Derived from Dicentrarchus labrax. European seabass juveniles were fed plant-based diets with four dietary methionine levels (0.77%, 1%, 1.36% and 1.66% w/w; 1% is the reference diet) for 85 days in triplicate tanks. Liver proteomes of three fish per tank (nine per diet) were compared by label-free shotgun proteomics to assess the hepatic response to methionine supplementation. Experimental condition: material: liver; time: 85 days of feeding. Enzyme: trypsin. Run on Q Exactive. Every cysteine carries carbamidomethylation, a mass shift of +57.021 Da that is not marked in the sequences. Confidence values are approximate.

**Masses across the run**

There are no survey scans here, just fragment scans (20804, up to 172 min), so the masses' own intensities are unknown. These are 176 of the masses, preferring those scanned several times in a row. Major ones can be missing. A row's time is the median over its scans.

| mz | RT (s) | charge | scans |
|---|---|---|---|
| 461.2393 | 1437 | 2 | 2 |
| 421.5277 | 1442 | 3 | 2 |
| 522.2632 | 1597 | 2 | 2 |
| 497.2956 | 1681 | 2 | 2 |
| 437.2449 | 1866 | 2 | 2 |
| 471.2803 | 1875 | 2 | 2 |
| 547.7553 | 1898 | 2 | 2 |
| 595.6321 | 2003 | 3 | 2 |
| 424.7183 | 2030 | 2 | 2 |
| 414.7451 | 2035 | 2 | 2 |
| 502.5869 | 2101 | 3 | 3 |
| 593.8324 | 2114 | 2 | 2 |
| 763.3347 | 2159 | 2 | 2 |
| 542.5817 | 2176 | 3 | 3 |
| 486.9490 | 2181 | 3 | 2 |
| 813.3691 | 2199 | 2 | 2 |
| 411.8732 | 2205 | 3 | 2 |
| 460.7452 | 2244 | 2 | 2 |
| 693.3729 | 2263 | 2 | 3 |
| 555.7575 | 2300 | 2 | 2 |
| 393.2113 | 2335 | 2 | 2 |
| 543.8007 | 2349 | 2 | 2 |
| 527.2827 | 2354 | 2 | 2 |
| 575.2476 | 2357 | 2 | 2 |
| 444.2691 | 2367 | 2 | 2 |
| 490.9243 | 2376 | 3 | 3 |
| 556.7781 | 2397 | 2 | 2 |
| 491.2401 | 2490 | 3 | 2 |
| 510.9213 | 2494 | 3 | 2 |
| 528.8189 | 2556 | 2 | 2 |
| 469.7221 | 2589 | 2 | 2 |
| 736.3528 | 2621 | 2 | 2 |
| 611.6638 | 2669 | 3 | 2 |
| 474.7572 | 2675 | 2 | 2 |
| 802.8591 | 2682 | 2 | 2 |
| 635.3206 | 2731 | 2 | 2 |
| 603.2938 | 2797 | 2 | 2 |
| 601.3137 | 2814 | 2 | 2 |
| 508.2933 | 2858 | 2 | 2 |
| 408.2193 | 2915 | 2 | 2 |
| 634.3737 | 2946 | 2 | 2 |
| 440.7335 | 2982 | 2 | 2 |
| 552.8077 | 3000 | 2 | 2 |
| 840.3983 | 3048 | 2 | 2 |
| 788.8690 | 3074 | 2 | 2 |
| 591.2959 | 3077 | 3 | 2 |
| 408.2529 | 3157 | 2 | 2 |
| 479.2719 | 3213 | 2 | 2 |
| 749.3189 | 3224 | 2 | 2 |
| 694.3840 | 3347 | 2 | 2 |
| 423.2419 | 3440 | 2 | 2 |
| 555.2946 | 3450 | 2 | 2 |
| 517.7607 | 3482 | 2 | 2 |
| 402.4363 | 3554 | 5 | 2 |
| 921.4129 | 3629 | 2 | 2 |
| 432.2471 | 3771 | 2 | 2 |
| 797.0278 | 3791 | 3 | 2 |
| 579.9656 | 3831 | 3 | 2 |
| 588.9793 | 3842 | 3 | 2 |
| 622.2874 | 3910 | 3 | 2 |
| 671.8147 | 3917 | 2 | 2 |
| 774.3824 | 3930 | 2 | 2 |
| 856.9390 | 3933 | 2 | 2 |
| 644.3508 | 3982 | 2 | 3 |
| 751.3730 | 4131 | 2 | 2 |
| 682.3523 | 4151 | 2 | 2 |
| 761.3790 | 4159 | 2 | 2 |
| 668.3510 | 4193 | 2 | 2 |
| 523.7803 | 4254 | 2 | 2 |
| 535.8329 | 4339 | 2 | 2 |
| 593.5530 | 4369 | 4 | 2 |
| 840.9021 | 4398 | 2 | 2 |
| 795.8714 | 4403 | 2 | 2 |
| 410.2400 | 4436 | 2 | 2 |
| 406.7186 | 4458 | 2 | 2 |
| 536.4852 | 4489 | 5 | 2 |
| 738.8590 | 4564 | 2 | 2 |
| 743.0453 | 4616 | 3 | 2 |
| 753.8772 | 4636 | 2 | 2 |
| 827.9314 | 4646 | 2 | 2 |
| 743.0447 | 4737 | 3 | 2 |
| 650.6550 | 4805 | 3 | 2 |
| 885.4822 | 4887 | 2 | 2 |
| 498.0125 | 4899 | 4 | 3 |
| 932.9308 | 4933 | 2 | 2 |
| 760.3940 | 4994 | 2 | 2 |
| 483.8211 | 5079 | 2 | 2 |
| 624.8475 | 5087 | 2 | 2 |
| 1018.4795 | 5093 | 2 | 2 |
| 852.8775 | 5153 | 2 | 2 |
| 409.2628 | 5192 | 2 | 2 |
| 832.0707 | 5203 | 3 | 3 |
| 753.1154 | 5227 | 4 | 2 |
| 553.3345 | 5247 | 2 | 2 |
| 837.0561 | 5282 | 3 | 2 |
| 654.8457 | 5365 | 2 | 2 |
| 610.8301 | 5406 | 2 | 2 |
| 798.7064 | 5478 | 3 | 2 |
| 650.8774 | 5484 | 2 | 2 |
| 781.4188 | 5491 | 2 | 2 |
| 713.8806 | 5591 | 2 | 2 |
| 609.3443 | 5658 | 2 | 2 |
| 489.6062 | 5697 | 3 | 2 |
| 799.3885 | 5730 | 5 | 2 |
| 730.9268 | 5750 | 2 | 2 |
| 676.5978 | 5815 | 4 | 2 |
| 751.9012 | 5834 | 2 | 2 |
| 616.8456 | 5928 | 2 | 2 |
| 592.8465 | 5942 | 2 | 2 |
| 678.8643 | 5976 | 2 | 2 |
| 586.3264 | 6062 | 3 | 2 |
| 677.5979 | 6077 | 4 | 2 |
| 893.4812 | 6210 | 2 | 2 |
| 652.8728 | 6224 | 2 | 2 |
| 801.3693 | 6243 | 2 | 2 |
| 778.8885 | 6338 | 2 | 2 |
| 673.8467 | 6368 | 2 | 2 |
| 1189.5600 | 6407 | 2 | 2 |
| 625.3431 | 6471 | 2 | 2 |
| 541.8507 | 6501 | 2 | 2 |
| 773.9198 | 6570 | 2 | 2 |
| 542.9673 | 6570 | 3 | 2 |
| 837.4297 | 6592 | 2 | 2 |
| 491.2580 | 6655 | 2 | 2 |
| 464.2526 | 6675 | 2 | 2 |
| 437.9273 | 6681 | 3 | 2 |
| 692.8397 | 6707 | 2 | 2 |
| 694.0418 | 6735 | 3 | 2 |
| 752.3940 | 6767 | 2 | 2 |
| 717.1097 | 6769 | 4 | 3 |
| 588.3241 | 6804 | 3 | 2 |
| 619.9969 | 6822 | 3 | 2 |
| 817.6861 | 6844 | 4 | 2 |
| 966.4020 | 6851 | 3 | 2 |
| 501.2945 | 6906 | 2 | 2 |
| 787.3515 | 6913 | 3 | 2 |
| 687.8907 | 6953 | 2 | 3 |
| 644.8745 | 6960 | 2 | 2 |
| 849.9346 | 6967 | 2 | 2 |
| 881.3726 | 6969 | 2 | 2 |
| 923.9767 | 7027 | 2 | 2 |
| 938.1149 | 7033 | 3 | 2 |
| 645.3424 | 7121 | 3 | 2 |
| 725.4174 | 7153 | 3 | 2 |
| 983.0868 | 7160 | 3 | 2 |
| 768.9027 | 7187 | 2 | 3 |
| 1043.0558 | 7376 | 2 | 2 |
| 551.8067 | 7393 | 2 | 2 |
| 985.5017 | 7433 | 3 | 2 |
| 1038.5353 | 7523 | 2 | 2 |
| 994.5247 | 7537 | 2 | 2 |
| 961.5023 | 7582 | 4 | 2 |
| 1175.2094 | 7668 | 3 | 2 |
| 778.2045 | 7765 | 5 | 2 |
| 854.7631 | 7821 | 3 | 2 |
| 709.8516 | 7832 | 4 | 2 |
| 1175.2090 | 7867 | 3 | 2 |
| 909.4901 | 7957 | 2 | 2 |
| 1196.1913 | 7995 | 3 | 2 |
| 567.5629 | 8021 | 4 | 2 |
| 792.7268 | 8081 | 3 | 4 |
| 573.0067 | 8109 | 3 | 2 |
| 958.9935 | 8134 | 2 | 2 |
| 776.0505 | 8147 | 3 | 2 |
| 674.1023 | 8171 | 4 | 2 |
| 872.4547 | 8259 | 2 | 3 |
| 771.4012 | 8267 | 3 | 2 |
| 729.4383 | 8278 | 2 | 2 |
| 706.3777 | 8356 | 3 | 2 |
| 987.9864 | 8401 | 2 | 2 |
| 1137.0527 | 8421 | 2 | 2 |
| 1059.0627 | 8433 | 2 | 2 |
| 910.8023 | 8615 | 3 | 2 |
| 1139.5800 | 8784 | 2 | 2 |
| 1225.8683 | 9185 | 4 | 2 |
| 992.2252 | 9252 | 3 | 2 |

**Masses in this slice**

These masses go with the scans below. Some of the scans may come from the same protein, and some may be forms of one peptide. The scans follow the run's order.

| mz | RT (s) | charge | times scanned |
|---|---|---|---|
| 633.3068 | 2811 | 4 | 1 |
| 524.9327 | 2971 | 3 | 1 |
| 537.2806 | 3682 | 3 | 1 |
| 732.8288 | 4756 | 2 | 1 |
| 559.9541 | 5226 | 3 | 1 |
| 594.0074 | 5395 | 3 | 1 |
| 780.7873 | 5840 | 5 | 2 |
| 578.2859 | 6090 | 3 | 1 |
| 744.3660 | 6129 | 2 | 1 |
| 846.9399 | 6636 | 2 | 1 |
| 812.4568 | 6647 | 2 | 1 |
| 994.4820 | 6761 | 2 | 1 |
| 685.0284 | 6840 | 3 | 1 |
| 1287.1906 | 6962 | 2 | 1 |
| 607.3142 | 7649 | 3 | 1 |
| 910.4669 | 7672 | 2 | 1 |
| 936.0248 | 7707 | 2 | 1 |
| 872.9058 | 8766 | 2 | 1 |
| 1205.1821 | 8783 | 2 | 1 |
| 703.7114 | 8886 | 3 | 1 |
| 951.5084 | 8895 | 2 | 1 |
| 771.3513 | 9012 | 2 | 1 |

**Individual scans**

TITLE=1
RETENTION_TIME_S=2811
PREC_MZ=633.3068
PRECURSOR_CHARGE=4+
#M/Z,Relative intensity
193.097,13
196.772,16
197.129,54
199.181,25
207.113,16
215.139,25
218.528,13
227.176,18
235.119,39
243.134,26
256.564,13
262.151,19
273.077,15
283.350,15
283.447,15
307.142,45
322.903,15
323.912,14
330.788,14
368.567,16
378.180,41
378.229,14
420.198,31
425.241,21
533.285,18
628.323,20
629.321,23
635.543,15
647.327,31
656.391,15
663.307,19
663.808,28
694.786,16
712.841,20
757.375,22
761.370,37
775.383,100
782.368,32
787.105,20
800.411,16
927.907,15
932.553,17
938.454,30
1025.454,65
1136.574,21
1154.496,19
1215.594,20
Rank 1: HPGQINAGYAPVLDCHTAHIACK
Confidence: 99%
Assigned peaks: y2 307.142 | y3 378.180 | y5 628.323 | y7 800.411 | y11^2 663.307 | y12^2 712.841 | y13^2 761.370 | b2 235.119 | b4 420.198 | b5 533.285 | b6 647.327 | b8 775.383 | b9 938.454 | b8-18 757.375 | internal PV 197.129 | internal PVLD 425.241 | y11^2 iso1 663.808

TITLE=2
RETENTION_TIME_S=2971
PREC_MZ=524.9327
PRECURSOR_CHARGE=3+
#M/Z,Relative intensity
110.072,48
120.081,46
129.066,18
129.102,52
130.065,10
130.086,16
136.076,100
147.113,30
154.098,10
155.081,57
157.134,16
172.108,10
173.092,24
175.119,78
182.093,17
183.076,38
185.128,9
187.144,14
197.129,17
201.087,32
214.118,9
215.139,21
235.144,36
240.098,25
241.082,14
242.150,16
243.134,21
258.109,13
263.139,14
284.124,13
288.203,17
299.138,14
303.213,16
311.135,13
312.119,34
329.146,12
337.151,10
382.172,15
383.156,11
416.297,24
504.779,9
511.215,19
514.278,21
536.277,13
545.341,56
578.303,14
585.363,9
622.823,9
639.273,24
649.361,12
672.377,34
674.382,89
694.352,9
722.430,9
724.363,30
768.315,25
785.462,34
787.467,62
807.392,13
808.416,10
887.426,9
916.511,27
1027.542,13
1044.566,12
Rank 1: QAEAEQELEELKR
Confidence: 98%
Assigned peaks: y1 175.119 | y2 303.213 | y3 416.297 | y4 545.341 | y5 674.382 | y6 787.467 | y7 916.511 | y8 1044.566 | y10^2 622.823 | b3 329.146 | y8-17 1027.542 | y8-17^2 514.278 | y9-18^2 578.303 | b2-18 182.093 | b2-17 183.076 | b3-18 311.135 | b3-17 312.119 | b4-18 382.172 | b4-17 383.156 | b5-18 511.215 | b6-18 639.273 | b7-18 768.315 | a2 172.108 | internal AE-28 173.092 | internal AE 201.087 | internal EL-28 215.139 | internal EQ-18 240.098 | internal EL 243.134 | internal EQ 258.109

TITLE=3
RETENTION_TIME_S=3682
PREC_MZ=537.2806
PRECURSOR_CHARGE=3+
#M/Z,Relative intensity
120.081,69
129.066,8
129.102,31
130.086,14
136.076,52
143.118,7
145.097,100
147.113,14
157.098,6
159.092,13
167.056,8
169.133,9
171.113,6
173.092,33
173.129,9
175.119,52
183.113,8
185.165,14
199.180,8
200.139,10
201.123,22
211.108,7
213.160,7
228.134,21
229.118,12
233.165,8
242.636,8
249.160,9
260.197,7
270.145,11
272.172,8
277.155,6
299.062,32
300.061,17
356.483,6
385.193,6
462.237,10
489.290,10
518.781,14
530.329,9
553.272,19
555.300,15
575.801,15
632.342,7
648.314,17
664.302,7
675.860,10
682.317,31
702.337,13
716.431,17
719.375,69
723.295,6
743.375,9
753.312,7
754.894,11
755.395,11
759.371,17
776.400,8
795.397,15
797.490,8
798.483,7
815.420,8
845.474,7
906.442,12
Rank 1: TASSLNLFSAETGRR
Confidence: 99%
Assigned peaks: y1 175.119 | y4 489.290 | y7 776.400 | y8^2 462.237 | y9^2 518.781 | y10^2 575.801 | y11^2 632.342 | y12^2 675.860 | y13^2 719.375 | y14^2 754.894 | b2 173.092 | y7-17 759.371 | y8-17 906.442 | a2 145.097 | internal SL-28 173.129 | internal SL-18 183.113 | internal LN-28 200.139 | internal SL 201.123 | internal LN 228.134 | imm F 120.081 | y14^2 iso1 755.395

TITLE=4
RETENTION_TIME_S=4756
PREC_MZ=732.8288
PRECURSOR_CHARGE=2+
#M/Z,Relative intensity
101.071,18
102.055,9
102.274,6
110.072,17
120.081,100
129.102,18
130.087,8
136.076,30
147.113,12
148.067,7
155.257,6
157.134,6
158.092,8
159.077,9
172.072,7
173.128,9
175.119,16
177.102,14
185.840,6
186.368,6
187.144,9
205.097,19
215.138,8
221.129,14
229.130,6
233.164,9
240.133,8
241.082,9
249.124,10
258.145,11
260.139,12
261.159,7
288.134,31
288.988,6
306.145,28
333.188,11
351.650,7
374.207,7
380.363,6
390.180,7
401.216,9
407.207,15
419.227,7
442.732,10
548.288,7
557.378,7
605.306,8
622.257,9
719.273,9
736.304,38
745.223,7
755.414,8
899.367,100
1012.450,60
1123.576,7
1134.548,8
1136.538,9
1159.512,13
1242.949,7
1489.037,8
Rank 1: FGTFLYNCESAR
Confidence: 90%
Assigned peaks: y1 175.119 | y3 333.188 | y5 622.257 | y6 736.304 | y7 899.367 | y8 1012.450 | y9 1159.512 | b2 205.097 | b3 306.145 | y1-17 158.092 | y2-17 229.130 | y6-17 719.273 | b3-18 288.134 | b5-18 548.288 | a2 177.102 | internal GT 159.077 | internal TF-28 221.129 | internal FL-28 233.164 | internal TF 249.124 | internal FL 261.159 | internal GTFL 419.227 | imm E 102.055 | imm F 120.081 | imm Y 136.076

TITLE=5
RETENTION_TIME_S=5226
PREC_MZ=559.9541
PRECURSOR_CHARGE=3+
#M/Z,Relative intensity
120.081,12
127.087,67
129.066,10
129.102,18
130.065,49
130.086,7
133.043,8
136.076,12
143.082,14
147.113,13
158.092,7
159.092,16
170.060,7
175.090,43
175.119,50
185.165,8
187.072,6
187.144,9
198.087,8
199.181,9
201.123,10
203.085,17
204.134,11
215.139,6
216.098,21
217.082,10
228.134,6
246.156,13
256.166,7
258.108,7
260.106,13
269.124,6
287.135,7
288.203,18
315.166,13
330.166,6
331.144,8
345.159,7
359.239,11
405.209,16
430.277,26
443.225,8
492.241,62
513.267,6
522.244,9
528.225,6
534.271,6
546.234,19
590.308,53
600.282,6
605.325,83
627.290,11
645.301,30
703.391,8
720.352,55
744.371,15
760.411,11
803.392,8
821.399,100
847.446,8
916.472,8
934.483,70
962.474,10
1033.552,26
Rank 1: AMGASQVVITDLSTER
Confidence: 99%
Assigned peaks: y1 175.119 | y3 405.209 | y4 492.241 | y5 605.325 | y6 720.352 | y7 821.399 | y8 934.483 | y9 1033.552 | b2 203.085 | b3 260.106 | b4 331.144 | b6 546.234 | b7 645.301 | b8 744.371 | y1-17 158.092 | y2-17 287.135 | y7-18 803.392 | y8-18 916.472 | b6-18 528.225 | b7-18 627.290 | a2 175.090 | internal GA 129.066 | internal IT-28 187.144 | internal SQ-18 198.087 | internal LS 201.123 | internal IT 215.139 | internal SQ 216.098 | internal TD 217.082 | internal QV 228.134 | internal SQV 315.166 | internal ITD 330.166

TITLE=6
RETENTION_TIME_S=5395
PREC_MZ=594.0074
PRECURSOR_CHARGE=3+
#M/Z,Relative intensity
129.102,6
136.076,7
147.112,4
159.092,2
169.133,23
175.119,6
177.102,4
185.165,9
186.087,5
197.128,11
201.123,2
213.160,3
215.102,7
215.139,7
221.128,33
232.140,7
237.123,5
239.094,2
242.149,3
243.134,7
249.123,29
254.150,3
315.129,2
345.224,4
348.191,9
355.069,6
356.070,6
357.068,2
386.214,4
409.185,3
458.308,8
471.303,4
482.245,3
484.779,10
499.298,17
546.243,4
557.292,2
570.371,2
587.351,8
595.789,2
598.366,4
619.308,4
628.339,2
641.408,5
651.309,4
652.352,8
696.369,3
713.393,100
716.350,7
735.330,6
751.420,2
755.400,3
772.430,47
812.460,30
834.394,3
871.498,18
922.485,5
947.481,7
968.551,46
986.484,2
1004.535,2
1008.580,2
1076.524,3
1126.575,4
Rank 1: RTGAIVDVPVGQELLGR
Confidence: 99%
Assigned peaks: y1 175.119 | y2 232.140 | y3 345.224 | y4 458.308 | y5 587.351 | y7 772.430 | y8 871.498 | y9 968.551 | y9^2 484.779 | b4 386.214 | b5 499.298 | b6 598.366 | b7 713.393 | b8 812.460 | b10 1008.580 | y7-17 755.400 | b7-17 696.369 | b7-18^2 348.191 | a5 471.303 | a6 570.371 | internal VP-28 169.133 | internal IV-28 185.165 | internal GQ 186.087 | internal VP 197.128 | internal IV 213.160 | internal VD 215.102 | internal EL-28 215.139 | internal GAI 242.149 | internal EL 243.134 | internal PVG 254.150 | internal GQE 315.129

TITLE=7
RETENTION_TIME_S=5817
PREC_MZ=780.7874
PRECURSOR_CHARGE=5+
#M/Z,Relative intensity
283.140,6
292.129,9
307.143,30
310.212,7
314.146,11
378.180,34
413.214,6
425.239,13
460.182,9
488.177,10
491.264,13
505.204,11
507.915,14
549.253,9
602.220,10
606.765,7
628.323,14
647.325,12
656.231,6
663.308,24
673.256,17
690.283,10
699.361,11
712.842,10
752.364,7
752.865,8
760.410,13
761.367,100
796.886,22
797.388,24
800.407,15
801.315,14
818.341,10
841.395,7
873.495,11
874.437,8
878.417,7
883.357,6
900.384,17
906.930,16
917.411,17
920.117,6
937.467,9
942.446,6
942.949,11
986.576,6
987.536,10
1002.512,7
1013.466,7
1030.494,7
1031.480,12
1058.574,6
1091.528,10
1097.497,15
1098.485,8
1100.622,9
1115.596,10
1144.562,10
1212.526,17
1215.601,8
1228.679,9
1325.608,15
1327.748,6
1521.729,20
Compared with scan 1, this peptide measures about 1369.70 Da heavier. Shared peaks include that scan's y2, y3, y5, y7, y11^2, y12^2 and y13^2.
Rank 1: GADNFNAQVIILNHPGQINAGYAPVLDCHTAHIACK
Confidence: 99%
Assigned peaks: y2 307.143 | y3 378.180 | y4 491.264 | y5 628.323 | y6 699.361 | y7 800.407 | y8 937.467 | y9 1097.497 | y9^2 549.253 | y10 1212.526 | y10^2 606.765 | y11 1325.608 | y11^2 663.308 | y12^2 712.842 | y13 1521.729 | y13^2 761.367 | y13^3 507.915 | y14^2 796.886 | y15^2 878.417 | y16^2 906.930 | y17^2 942.446 | b5 505.204 | b7 690.283 | b8 818.341 | b9 917.411 | b10 1030.494 | b31^3 1091.528 | y13-18^2 752.364 | b5-17 488.177 | b6-17 602.220 | b7-17 673.256 | b8-17 801.315 | b9-17 900.384 | b10-17 1013.466 | internal PGQ 283.140 | internal AGY 292.129 | internal PVL 310.212 | internal NAQ 314.146 | internal NAQV 413.214 | internal PVLD 425.239 | y13-18^2 iso1 752.865 | y14^2 iso1 797.388 | y17^2 iso1 942.949

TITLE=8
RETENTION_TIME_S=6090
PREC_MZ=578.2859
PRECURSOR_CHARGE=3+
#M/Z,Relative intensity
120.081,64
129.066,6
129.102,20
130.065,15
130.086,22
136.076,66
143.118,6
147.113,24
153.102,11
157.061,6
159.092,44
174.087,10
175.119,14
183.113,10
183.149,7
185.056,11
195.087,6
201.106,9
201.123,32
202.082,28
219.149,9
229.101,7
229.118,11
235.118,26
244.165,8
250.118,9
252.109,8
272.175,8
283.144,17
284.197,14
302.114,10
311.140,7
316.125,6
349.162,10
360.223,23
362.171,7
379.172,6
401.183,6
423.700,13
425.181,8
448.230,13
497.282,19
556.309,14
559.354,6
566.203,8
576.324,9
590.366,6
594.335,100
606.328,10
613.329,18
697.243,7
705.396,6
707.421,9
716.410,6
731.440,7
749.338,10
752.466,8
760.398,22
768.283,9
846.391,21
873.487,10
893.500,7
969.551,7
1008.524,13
Rank 1: NSNYFVDWIPHNVK
Confidence: 99%
Assigned peaks: y1 147.113 | y3 360.223 | y4 497.282 | y5 594.335 | y6 707.421 | y7 893.500 | y8 1008.524 | b2 202.082 | b3 316.125 | y1-18 129.102 | y1-17 130.086 | b2-17 185.056 | a2 174.087 | internal PH 235.118 | internal HN 252.109 | internal YF-28 283.144 | internal DW 302.114 | internal YF 311.140 | internal PHN 349.162 | internal FVD 362.171 | internal VDW 401.183 | internal NYF 425.181 | internal PHNV 448.230 | imm F 120.081 | imm Y 136.076 | imm W 159.092

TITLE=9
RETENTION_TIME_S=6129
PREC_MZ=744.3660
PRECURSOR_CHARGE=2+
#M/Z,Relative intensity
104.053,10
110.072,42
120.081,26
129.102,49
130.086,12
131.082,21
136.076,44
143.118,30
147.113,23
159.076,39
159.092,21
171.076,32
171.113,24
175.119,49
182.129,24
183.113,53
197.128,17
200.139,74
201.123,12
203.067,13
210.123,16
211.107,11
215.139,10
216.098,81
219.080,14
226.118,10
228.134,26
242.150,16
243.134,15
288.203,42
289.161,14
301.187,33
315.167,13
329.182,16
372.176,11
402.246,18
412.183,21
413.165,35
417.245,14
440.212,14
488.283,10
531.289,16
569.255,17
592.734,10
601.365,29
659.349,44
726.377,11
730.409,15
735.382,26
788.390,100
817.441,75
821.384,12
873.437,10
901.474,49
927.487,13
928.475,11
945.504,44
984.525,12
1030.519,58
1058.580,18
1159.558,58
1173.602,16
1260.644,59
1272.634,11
Rank 1: SAGLEEIEQELNR
Confidence: 90%
Assigned peaks: y1 175.119 | y2 289.161 | y3 402.246 | y4 531.289 | y5 659.349 | y6 788.390 | y7 901.474 | y8 1030.519 | y9 1159.558 | y10 1272.634 | b2 159.076 | b3 216.098 | b4 329.182 | b5-18 440.212 | b6-18 569.255 | a2 131.082 | a4 301.187 | internal AGL 242.150 | internal LEE 372.176

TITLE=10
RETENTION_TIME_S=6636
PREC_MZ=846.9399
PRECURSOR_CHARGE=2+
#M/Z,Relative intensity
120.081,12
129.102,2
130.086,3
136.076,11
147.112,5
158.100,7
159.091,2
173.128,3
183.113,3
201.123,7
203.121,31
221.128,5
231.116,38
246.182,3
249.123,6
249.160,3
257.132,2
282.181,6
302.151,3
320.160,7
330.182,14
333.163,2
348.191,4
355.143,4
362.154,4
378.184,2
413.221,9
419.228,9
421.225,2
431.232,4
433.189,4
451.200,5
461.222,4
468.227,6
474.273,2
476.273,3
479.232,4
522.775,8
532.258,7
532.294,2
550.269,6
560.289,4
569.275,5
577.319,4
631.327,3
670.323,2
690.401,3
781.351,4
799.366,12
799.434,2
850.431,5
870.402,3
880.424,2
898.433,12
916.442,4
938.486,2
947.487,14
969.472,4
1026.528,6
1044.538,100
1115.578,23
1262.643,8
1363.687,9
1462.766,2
Rank 1: MVVTFAPPCLTTEVK
Confidence: 99%
Assigned peaks: y1 147.112 | y2 246.182 | y4 476.273 | y5 577.319 | y6 690.401 | y7 850.431 | y8 947.487 | y9 1044.538 | y9^2 522.775 | y10 1115.578 | y11 1262.643 | y12 1363.687 | y13 1462.766 | b2 231.116 | b3 330.182 | b4 431.232 | y1-18 129.102 | y1-17 130.086 | y9-18 1026.528 | b4-18 413.221 | b5-18 560.289 | b6-18 631.327 | a2 203.121 | internal VT-28 173.128 | internal VT-18 183.113 | internal VT 201.123 | internal TF-28 221.128 | internal TF 249.123 | internal TFA-18 302.151 | internal TFA 320.160 | internal VTF 348.191 | internal PPC 355.143 | internal VTFA 419.228 | internal PPCL 468.227 | internal PPCLT 569.275 | internal PPCLTT 670.323 | imm F 120.081

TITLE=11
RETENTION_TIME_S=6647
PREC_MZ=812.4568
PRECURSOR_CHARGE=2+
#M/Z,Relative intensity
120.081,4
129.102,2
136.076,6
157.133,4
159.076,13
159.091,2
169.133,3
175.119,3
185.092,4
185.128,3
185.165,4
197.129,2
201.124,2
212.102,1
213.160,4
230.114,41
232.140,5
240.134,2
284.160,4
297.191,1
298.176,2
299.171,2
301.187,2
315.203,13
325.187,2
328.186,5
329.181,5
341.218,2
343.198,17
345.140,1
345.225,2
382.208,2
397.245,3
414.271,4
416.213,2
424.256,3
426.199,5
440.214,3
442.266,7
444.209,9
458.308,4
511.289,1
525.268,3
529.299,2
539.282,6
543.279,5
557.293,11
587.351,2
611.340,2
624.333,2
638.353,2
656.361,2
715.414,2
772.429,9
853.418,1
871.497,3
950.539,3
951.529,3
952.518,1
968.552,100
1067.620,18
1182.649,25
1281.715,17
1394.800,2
Compared with scan 6, this peptide measures about 156.10 Da lighter. Shared peaks include that scan's y1, y2, y3, y4, y5, y7, y8 and y9. Moved by the same mass: scan 6's b4 to 230.114 (b3 here), b5 to 343.198 (b4 here), b6 to 442.266 (b5 here), b7 to 557.293 (b6 here), b8 to 656.361 (b7 here).
Rank 1: TGAIVDVPVGQELLGR
Confidence: 99%
Assigned peaks: y1 175.119 | y2 232.140 | y3 345.225 | y4 458.308 | y5 587.351 | y6 715.414 | y7 772.429 | y8 871.497 | y9 968.552 | y10 1067.620 | y11 1182.649 | y12 1281.715 | y13 1394.800 | b2 159.076 | b3 230.114 | b4 343.198 | b5 442.266 | b6 557.293 | b7 656.361 | y9-18 950.539 | y9-17 951.529 | b3-18 212.102 | b4-18 325.187 | b5-18 424.256 | b6-18 539.282 | b7-18 638.353 | a4 315.203 | a5 414.271 | a6 529.299 | internal AI-28 157.133 | internal VP-28 169.133 | internal AI 185.128 | internal IV-28 185.165 | internal VP 197.129 | internal IV 213.160 | internal IVD 328.186 | internal GAIV 341.218 | internal PVGQ 382.208 | internal PVGQEL 624.333

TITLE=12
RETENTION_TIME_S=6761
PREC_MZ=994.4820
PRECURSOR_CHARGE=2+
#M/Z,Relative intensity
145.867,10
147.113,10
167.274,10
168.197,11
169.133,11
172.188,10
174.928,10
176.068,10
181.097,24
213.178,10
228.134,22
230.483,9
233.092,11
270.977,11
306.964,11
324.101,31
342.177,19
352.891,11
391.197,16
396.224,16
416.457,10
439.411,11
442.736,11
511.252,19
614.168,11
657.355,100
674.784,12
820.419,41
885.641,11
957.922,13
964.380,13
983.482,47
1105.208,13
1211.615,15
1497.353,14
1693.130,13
Rank 1: YCLNNINIYYPNALDK
Confidence: 90%
Assigned peaks: y1 147.113 | y6 657.355 | y7 820.419 | y8 983.482 | b2 324.101 | internal LNN 342.177 | internal NIY 391.197 | internal PNAL 396.224 | internal PNALD 511.252

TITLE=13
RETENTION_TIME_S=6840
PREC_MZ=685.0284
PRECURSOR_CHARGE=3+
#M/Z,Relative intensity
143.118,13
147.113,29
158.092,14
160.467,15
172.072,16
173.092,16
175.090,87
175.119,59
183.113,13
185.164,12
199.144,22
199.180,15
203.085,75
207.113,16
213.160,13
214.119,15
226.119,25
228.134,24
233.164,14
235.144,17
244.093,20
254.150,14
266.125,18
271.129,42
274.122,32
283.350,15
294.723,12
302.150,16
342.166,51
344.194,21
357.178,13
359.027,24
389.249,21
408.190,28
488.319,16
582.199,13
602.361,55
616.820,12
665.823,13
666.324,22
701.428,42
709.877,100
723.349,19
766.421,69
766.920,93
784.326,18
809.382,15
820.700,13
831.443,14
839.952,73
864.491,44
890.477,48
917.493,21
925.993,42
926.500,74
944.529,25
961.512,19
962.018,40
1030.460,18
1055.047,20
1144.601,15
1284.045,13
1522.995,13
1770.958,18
Rank 1: MAATFIGNNTAIQEIFRR
Confidence: 90%
Assigned peaks: y1 175.119 | y12^2 709.877 | y13^2 766.421 | y14^2 839.952 | y15^2 890.477 | y16^2 925.993 | y17^2 961.512 | b2 203.085 | b3 274.122 | y1-17 158.092 | y6-17 831.443 | y7-17 944.529 | y16-17^2 917.493 | a2 175.090 | y13^2 iso1 766.920 | y16^2 iso1 926.500 | y17^2 iso1 962.018

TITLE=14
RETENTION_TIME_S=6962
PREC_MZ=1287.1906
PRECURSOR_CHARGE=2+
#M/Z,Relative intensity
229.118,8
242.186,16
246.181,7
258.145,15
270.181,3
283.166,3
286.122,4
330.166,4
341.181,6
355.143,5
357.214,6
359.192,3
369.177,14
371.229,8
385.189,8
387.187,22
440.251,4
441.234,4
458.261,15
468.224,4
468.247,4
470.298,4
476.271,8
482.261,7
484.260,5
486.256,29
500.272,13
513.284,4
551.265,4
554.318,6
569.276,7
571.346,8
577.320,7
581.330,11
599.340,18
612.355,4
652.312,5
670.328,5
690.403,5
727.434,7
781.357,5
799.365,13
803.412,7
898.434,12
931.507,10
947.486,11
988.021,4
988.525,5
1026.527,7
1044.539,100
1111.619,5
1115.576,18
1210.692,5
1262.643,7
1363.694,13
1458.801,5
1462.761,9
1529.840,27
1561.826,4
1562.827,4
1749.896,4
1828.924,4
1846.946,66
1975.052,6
Against scan 10, this peptide measures about 880.50 Da heavier. Shared peaks include scan 10's y5, y6, y8, y9, y10, y11, y12 and y13. Moved by the same mass: scan 10's b2 to 1111.619 (b11 here), b3 to 1210.692 (b12 here).
Rank 1: VETGVLKPGMVVTFAPPCLTTEVK
Confidence: 99%
Assigned peaks: y2 246.181 | y4 476.271 | y5 577.320 | y6 690.403 | y8 947.486 | y9 1044.539 | y10 1115.576 | y11 1262.643 | y12 1363.694 | y13 1462.761 | y14 1561.826 | y16 1749.896 | y17 1846.946 | y18 1975.052 | y18^2 988.021 | b2 229.118 | b3 330.166 | b4 387.187 | b5 486.256 | b6 599.340 | b7 727.434 | b11 1111.619 | b12 1210.692 | b14 1458.801 | b15 1529.840 | y3-18 357.214 | y4-18 458.261 | y9-18 1026.527 | y17-18 1828.924 | b4-18 369.177 | b5-18 468.247 | b6-18 581.330 | a4 359.192 | a6 571.346 | internal LK 242.186 | internal TGV 258.145 | internal GVL 270.181 | internal PGM 286.122 | internal PPC 355.143 | internal TGVL 371.229 | internal PGMV 385.189 | internal PPCL 468.224 | internal PGMVV 484.260 | internal PPCLT 569.276 | y18^2 iso1 988.525 | y14 iso1 1562.827

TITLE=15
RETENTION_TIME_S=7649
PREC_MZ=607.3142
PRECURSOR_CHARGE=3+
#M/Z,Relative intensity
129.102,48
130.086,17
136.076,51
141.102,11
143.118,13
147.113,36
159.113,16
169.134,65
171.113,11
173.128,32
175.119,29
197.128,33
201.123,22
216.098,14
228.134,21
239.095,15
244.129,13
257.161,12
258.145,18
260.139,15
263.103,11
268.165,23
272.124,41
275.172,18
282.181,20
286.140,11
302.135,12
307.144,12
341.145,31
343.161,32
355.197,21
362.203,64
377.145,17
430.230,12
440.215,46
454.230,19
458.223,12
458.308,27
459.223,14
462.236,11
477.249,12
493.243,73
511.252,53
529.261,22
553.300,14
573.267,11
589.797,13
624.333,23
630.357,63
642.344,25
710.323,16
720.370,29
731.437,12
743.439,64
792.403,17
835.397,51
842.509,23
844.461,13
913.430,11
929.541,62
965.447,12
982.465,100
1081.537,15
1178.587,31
Rank 1: ISVDGVAPVFDNIMSQK
Confidence: 99%
Assigned peaks: y1 147.113 | y2 275.172 | y3 362.203 | y4 493.243 | y6 720.370 | y7 835.397 | y8 982.465 | y9 1081.537 | y10 1178.587 | y10^2 589.797 | b2 201.123 | b7 642.344 | y1-18 129.102 | y1-17 130.086 | y2-18 257.161 | y2-17 258.145 | y8-17 965.447 | b3-18 282.181 | b5-18 454.230 | b6-18 553.300 | b7-18 624.333 | a2 173.128 | internal GVA 228.134 | internal VAP 268.165 | internal VDG 272.124 | internal SVD 302.135 | internal DNI 343.161 | internal FDN 377.145 | internal PVFD 459.223 | internal PVFDN 573.267
Probably co-isolated: ATLSVLGDILGR/2 at m/z 607.86, with y1 175.119 | y4 458.308 | y6 630.357 | y7 743.439 | y8 842.509 | y9 929.541

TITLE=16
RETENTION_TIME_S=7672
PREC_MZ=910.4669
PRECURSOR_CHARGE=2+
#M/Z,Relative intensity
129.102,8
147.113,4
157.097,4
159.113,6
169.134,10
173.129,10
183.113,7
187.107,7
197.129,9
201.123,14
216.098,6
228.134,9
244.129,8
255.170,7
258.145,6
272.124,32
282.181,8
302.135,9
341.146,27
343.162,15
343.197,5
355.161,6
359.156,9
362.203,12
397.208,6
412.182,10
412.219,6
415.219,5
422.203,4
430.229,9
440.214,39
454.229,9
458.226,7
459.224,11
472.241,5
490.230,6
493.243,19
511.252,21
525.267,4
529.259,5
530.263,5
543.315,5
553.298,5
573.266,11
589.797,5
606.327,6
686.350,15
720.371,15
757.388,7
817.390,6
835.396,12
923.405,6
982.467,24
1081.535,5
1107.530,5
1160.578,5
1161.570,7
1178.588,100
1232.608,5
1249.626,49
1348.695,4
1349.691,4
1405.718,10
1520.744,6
The same neutral mass as scan 15, in a different charge state and at about the same time. Shared peaks include scan 15's y3, y4, y6, y7, y8, y9, y10 and y10^2.
Rank 1: ISVDGVAPVFDNIMSQK
Confidence: 99%
Assigned peaks: y1 147.113 | y3 362.203 | y4 493.243 | y5 606.327 | y6 720.371 | y7 835.396 | y8 982.467 | y9 1081.535 | y10 1178.588 | y10^2 589.797 | y11 1249.626 | y12 1348.695 | y13 1405.718 | y14 1520.744 | b2 201.123 | b4 415.219 | b5 472.241 | y1-18 129.102 | y2-17 258.145 | y7-18 817.390 | y10-18 1160.578 | y10-17 1161.570 | y11-17 1232.608 | b2-18 183.113 | b3-18 282.181 | b4-18 397.208 | b5-18 454.229 | b6-18 553.298 | a2 173.129 | internal GV 157.097 | internal SV-28 159.113 | internal PV-28 169.134 | internal SV 187.107 | internal PV 197.129 | internal SQ 216.098 | internal NI 228.134 | internal VDG 272.124 | internal SVD 302.135 | internal DNI 343.162 | internal SVDG 359.156 | internal PVFD 459.224 | internal FDNI 490.230 | internal PVFDN 573.266 | internal PVFDNI 686.350 | y12 iso1 1349.691

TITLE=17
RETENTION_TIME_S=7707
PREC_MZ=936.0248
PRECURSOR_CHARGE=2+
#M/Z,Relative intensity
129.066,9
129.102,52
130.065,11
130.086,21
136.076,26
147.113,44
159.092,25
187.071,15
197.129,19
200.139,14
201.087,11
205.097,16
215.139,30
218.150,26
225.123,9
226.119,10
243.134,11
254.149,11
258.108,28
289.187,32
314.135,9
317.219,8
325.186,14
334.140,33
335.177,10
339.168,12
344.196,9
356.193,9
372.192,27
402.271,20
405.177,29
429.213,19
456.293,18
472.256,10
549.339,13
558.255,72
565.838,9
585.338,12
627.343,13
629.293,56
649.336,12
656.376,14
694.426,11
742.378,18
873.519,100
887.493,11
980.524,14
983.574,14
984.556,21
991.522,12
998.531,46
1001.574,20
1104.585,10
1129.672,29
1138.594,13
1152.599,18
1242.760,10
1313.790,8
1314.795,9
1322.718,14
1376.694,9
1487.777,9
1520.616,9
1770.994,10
Rank 1: [-17.0265]-QLFGEAIKQPGVAFIAAK
Confidence: 99%
Assigned peaks: y1 147.113 | y2 218.150 | y3 289.187 | y4 402.271 | y5 549.339 | y9 873.519 | y10 1001.574 | y11 1129.672 | y12 1242.760 | y13 1313.790 | b2 225.123 | b3 372.192 | b4 429.213 | b5 558.255 | b6 629.293 | b7 742.378 | b9 998.531 | b11 1152.599 | b13 1322.718 | y1-18 129.102 | y1-17 130.086 | y2-18 200.139 | y10-17 984.556 | b9-18 980.524 | a2 197.129 | a3 344.196 | internal GE 187.071 | internal EA 201.087 | internal FG 205.097 | internal QP 226.119 | internal PGV 254.149 | internal GEA 258.108 | internal PGVA 325.186 | internal FGE 334.140 | internal FGEA 405.177 | internal PGVAF 472.256 | internal PGVAFI 585.338 | y13 iso1 1314.795

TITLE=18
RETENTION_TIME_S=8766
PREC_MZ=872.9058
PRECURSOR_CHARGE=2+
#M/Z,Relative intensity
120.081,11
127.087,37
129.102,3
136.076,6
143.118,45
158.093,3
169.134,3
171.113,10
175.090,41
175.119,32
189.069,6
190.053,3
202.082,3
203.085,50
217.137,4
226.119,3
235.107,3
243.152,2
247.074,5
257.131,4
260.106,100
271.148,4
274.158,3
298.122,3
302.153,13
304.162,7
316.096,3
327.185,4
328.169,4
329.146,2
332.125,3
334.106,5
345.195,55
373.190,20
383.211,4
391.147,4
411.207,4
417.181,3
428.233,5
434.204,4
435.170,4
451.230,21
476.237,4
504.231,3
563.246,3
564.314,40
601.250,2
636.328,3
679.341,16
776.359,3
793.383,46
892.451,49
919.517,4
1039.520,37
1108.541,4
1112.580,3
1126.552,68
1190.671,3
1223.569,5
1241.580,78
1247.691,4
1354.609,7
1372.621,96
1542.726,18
Rank 1: unassigned

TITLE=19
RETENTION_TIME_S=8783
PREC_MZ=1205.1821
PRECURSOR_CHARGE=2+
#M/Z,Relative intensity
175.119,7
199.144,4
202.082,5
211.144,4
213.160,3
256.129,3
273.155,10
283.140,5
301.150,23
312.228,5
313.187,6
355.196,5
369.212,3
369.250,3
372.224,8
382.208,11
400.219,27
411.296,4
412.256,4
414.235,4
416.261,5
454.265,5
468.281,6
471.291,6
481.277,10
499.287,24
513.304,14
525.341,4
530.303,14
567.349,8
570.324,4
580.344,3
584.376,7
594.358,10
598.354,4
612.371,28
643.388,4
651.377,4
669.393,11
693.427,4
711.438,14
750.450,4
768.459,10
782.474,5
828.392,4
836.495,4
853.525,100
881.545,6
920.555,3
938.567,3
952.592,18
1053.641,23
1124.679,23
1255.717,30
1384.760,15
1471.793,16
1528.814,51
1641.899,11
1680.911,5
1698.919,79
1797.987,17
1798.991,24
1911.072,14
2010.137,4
Rank 1: SGGVVVLVGLGSEMATVPLINAAVR
Confidence: 99%
Assigned peaks: y1 175.119 | y4 416.261 | y5 530.303 | y6 643.388 | y8 853.525 | y9 952.592 | y10 1053.641 | y11 1124.679 | y12 1255.717 | y13 1384.760 | y14 1471.793 | y15 1528.814 | y16 1641.899 | y17 1698.919 | y18 1797.987 | y19 1911.072 | y20 2010.137 | b3 202.082 | b4 301.150 | b5 400.219 | b6 499.287 | b7 612.371 | b8 711.438 | b9 768.459 | b10 881.545 | b11 938.567 | y8-17 836.495 | y17-18 1680.911 | b4-18 283.140 | b5-18 382.208 | b6-18 481.277 | b7-18 594.358 | b8-18 693.427 | b9-18 750.450 | b11-18 920.555 | a4 273.155 | a5 372.224 | a6 471.291 | a7 584.376 | internal VV 199.144 | internal PL 211.144 | internal VL 213.160 | internal VVL 312.228 | internal GGVV 313.187 | internal ATVP 369.212 | internal VLVG 369.250 | internal VVVL 411.296 | internal LINA 412.256 | internal PLINAA 580.344 | y18 iso1 1798.991

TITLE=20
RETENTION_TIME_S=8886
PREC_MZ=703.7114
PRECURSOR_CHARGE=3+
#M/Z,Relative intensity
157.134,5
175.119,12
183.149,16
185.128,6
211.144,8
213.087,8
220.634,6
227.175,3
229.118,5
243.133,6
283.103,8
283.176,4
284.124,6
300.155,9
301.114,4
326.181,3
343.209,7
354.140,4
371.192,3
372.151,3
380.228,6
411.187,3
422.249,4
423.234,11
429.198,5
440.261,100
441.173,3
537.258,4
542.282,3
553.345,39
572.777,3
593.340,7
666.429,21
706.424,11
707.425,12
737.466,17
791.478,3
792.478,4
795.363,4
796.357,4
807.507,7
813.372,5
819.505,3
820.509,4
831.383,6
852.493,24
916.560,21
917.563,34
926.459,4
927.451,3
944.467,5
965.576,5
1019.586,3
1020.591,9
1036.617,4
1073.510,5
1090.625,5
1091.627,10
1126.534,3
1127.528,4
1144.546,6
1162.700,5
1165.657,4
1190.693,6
Rank 1: EGNASGTTLLEALDAILPPAR
Confidence: 99%
Assigned peaks: y1 175.119 | y3 343.209 | y4 440.261 | y4^2 220.634 | y5 553.345 | y6 666.429 | y7 737.466 | y8 852.493 | y9 965.576 | y10 1036.617 | y11 1165.657 | b3 301.114 | b4 372.151 | b9 831.383 | b10 944.467 | b11 1073.510 | b12 1144.546 | y3-17 326.181 | y4-18 422.249 | y4-17 423.234 | y10-17 1019.586 | b3-18 283.103 | b4-18 354.140 | b5-18 441.173 | b9-18 813.372 | b10-18 926.459 | b12-18 1126.534 | b12-17 1127.528 | internal AL-28 157.134 | internal LP-28 183.149 | internal AL 185.128 | internal LP 211.144 | internal LL 227.175 | internal LD 229.118 | internal LE 243.133 | internal ALD 300.155 | internal ALDA 371.192 | internal EALD 429.198

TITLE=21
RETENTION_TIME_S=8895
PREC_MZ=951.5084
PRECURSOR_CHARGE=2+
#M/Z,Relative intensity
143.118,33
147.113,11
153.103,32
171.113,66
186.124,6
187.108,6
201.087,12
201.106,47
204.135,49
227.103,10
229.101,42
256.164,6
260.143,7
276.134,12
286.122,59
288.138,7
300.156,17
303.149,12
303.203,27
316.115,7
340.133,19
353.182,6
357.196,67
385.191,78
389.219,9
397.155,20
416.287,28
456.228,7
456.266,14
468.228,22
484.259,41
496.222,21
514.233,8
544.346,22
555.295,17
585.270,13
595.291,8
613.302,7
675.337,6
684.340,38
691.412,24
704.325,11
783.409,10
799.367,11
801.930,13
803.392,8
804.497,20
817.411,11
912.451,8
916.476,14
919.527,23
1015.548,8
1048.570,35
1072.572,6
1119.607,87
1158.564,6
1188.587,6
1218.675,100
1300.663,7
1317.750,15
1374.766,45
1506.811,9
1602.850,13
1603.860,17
Rank 1: VAEPMGVVAEDIFQLVGK
Confidence: 99%
Assigned peaks: y1 147.113 | y2 204.135 | y3 303.203 | y4 416.287 | y5 544.346 | y6 691.412 | y7 804.497 | y8 919.527 | y9 1048.570 | y10 1119.607 | y11 1218.675 | y12 1317.750 | y13 1374.766 | y15 1602.850 | y15^2 801.930 | b2 171.113 | b3 300.156 | b6 585.270 | b7 684.340 | b8 783.409 | y2-18 186.124 | y2-17 187.108 | b2-18 153.103 | a2 143.118 | internal AE 201.087 | internal PM-28 201.106 | internal EP 227.103 | internal PM 229.101 | internal GVV 256.164 | internal FQ 276.134 | internal PMG 286.122 | internal MGV 288.138 | internal AED 316.115 | internal PMGV 385.191 | internal IFQ 389.219 | internal PMGVV 484.259 | internal PMGVVA 555.295 | y15 iso1 1603.860

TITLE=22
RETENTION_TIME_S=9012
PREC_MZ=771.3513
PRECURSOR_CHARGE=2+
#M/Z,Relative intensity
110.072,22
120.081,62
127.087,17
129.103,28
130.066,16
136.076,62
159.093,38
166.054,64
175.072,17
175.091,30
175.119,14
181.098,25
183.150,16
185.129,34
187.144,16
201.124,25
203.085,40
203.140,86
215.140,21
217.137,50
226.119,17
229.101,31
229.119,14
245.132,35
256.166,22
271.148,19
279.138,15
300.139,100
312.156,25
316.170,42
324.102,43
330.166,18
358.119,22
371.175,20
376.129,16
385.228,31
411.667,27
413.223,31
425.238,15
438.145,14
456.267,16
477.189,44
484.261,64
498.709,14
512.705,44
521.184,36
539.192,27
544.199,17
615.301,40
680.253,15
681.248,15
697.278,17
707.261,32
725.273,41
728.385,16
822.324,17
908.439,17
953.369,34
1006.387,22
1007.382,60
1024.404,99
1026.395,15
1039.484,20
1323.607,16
Rank 1: YCNTWPMAIAMLA
Confidence: 99%
Assigned peaks: y2 203.140 | b2 324.102 | b3 438.145 | b4 539.192 | b5 725.273 | b6 822.324 | b7 953.369 | b8 1024.404 | y2-18 185.129 | y3-18 316.170 | b4-18 521.184 | b5-18 707.261 | b8-18 1006.387 | b8-17 1007.382 | a5 697.278 | internal AIA 256.166 | internal PMA 300.139 | internal CNT-18 358.119 | internal CNT 376.129 | internal PMAI 413.223 | internal PMAIA 484.261 | internal PMAIAM 615.301 | imm Y 136.076 | imm W 159.093

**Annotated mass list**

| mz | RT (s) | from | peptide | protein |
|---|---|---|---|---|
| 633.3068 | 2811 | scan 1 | HPGQINAGYAPVLDCHTAHIACK | Elongation factor 1-alpha (A0A8C4GTH8) |
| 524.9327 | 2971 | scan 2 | QAEAEQELEELKR | lsp1a |
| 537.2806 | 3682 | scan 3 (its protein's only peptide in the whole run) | TASSLNLFSAETGRR | ER membrane protein complex subunit 1 (A0A8P4KGG6) (rests on one peptide) |
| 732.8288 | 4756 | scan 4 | FGTFLYNCESAR | mtm1 |
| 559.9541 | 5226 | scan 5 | AMGASQVVITDLSTER | sord |
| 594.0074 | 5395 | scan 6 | RTGAIVDVPVGQELLGR | a variant or close relative of ATP synthase subunit alpha (A0A8C4HGE2) |
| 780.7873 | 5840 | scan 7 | GADNFNAQVIILNHPGQINAGYAPVLDCHTAHIACK | Elongation factor 1-alpha (A0A8C4GTH8) |
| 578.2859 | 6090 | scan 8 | NSNYFVDWIPHNVK | TUB |
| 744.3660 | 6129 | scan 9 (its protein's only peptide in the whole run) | SAGLEEIEQELNR | bcas3 (rests on one peptide) |
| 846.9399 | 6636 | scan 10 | MVVTFAPPCLTTEVK | Elongation factor 1-alpha (A0A8C4GTH8) |
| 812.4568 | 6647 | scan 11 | TGAIVDVPVGQELLGR | a variant or close relative of ATP synthase subunit alpha (A0A8C4HGE2) |
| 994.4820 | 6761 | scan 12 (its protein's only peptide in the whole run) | YCLNNINIYYPNALDK | a variant or close relative of Ig-like domain-containing protein (A0A8P4GT64) (rests on one peptide) |
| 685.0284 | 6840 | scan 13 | MAATFIGNNTAIQEIFRR | TUB |
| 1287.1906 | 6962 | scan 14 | VETGVLKPGMVVTFAPPCLTTEVK | Elongation factor 1-alpha (A0A8C4GTH8) |
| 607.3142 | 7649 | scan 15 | ISVDGVAPVFDNIMSQK | ctsd |
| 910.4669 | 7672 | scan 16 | ISVDGVAPVFDNIMSQK | ctsd |
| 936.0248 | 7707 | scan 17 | [-17.0265]-QLFGEAIKQPGVAFIAAK | ctsd |
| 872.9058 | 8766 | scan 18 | unassigned | - |
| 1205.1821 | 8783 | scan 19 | SGGVVVLVGLGSEMATVPLINAAVR | sord |
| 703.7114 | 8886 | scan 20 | EGNASGTTLLEALDAILPPAR | Elongation factor 1-alpha (A0A8C4GTH8) |
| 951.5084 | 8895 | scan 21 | VAEPMGVVAEDIFQLVGK | N-acetylneuraminate-9-phosphate synthase (A0A8C4GHR8) |
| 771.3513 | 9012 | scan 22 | YCNTWPMAIAMLA | sord |

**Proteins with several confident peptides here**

- Scans 1, 7, 10, 14 and 20: 5 peptides of Elongation factor 1-alpha (LOC127358272, A0A8C4GTH8). These scans cover residues 220-240, 267-290 and 336-371 of its 462 residues.
- Scans 5, 19 and 22: 3 peptides of Sorbitol dehydrogenase (sord, A0A8P4KBR3). These scans cover residues 194-209, 267-291 and 301-313 of its 358 residues.
- Scans 6 and 11: 2 peptides of ATP synthase subunit alpha (LOC127376068, A0A8C4HGE2) or of its close relatives.
- Scans 8 and 13: 2 peptides of Tubulin beta chain (TUB, E6ZF69). These scans cover residues 337-350 and 363-380 of its 471 residues.
- Scans 15, 16 and 17: 2 peptides of Cathepsin D (ctsd, A0A8C4I4Q0). These scans cover residues 166-183 and 195-211 of its 399 residues.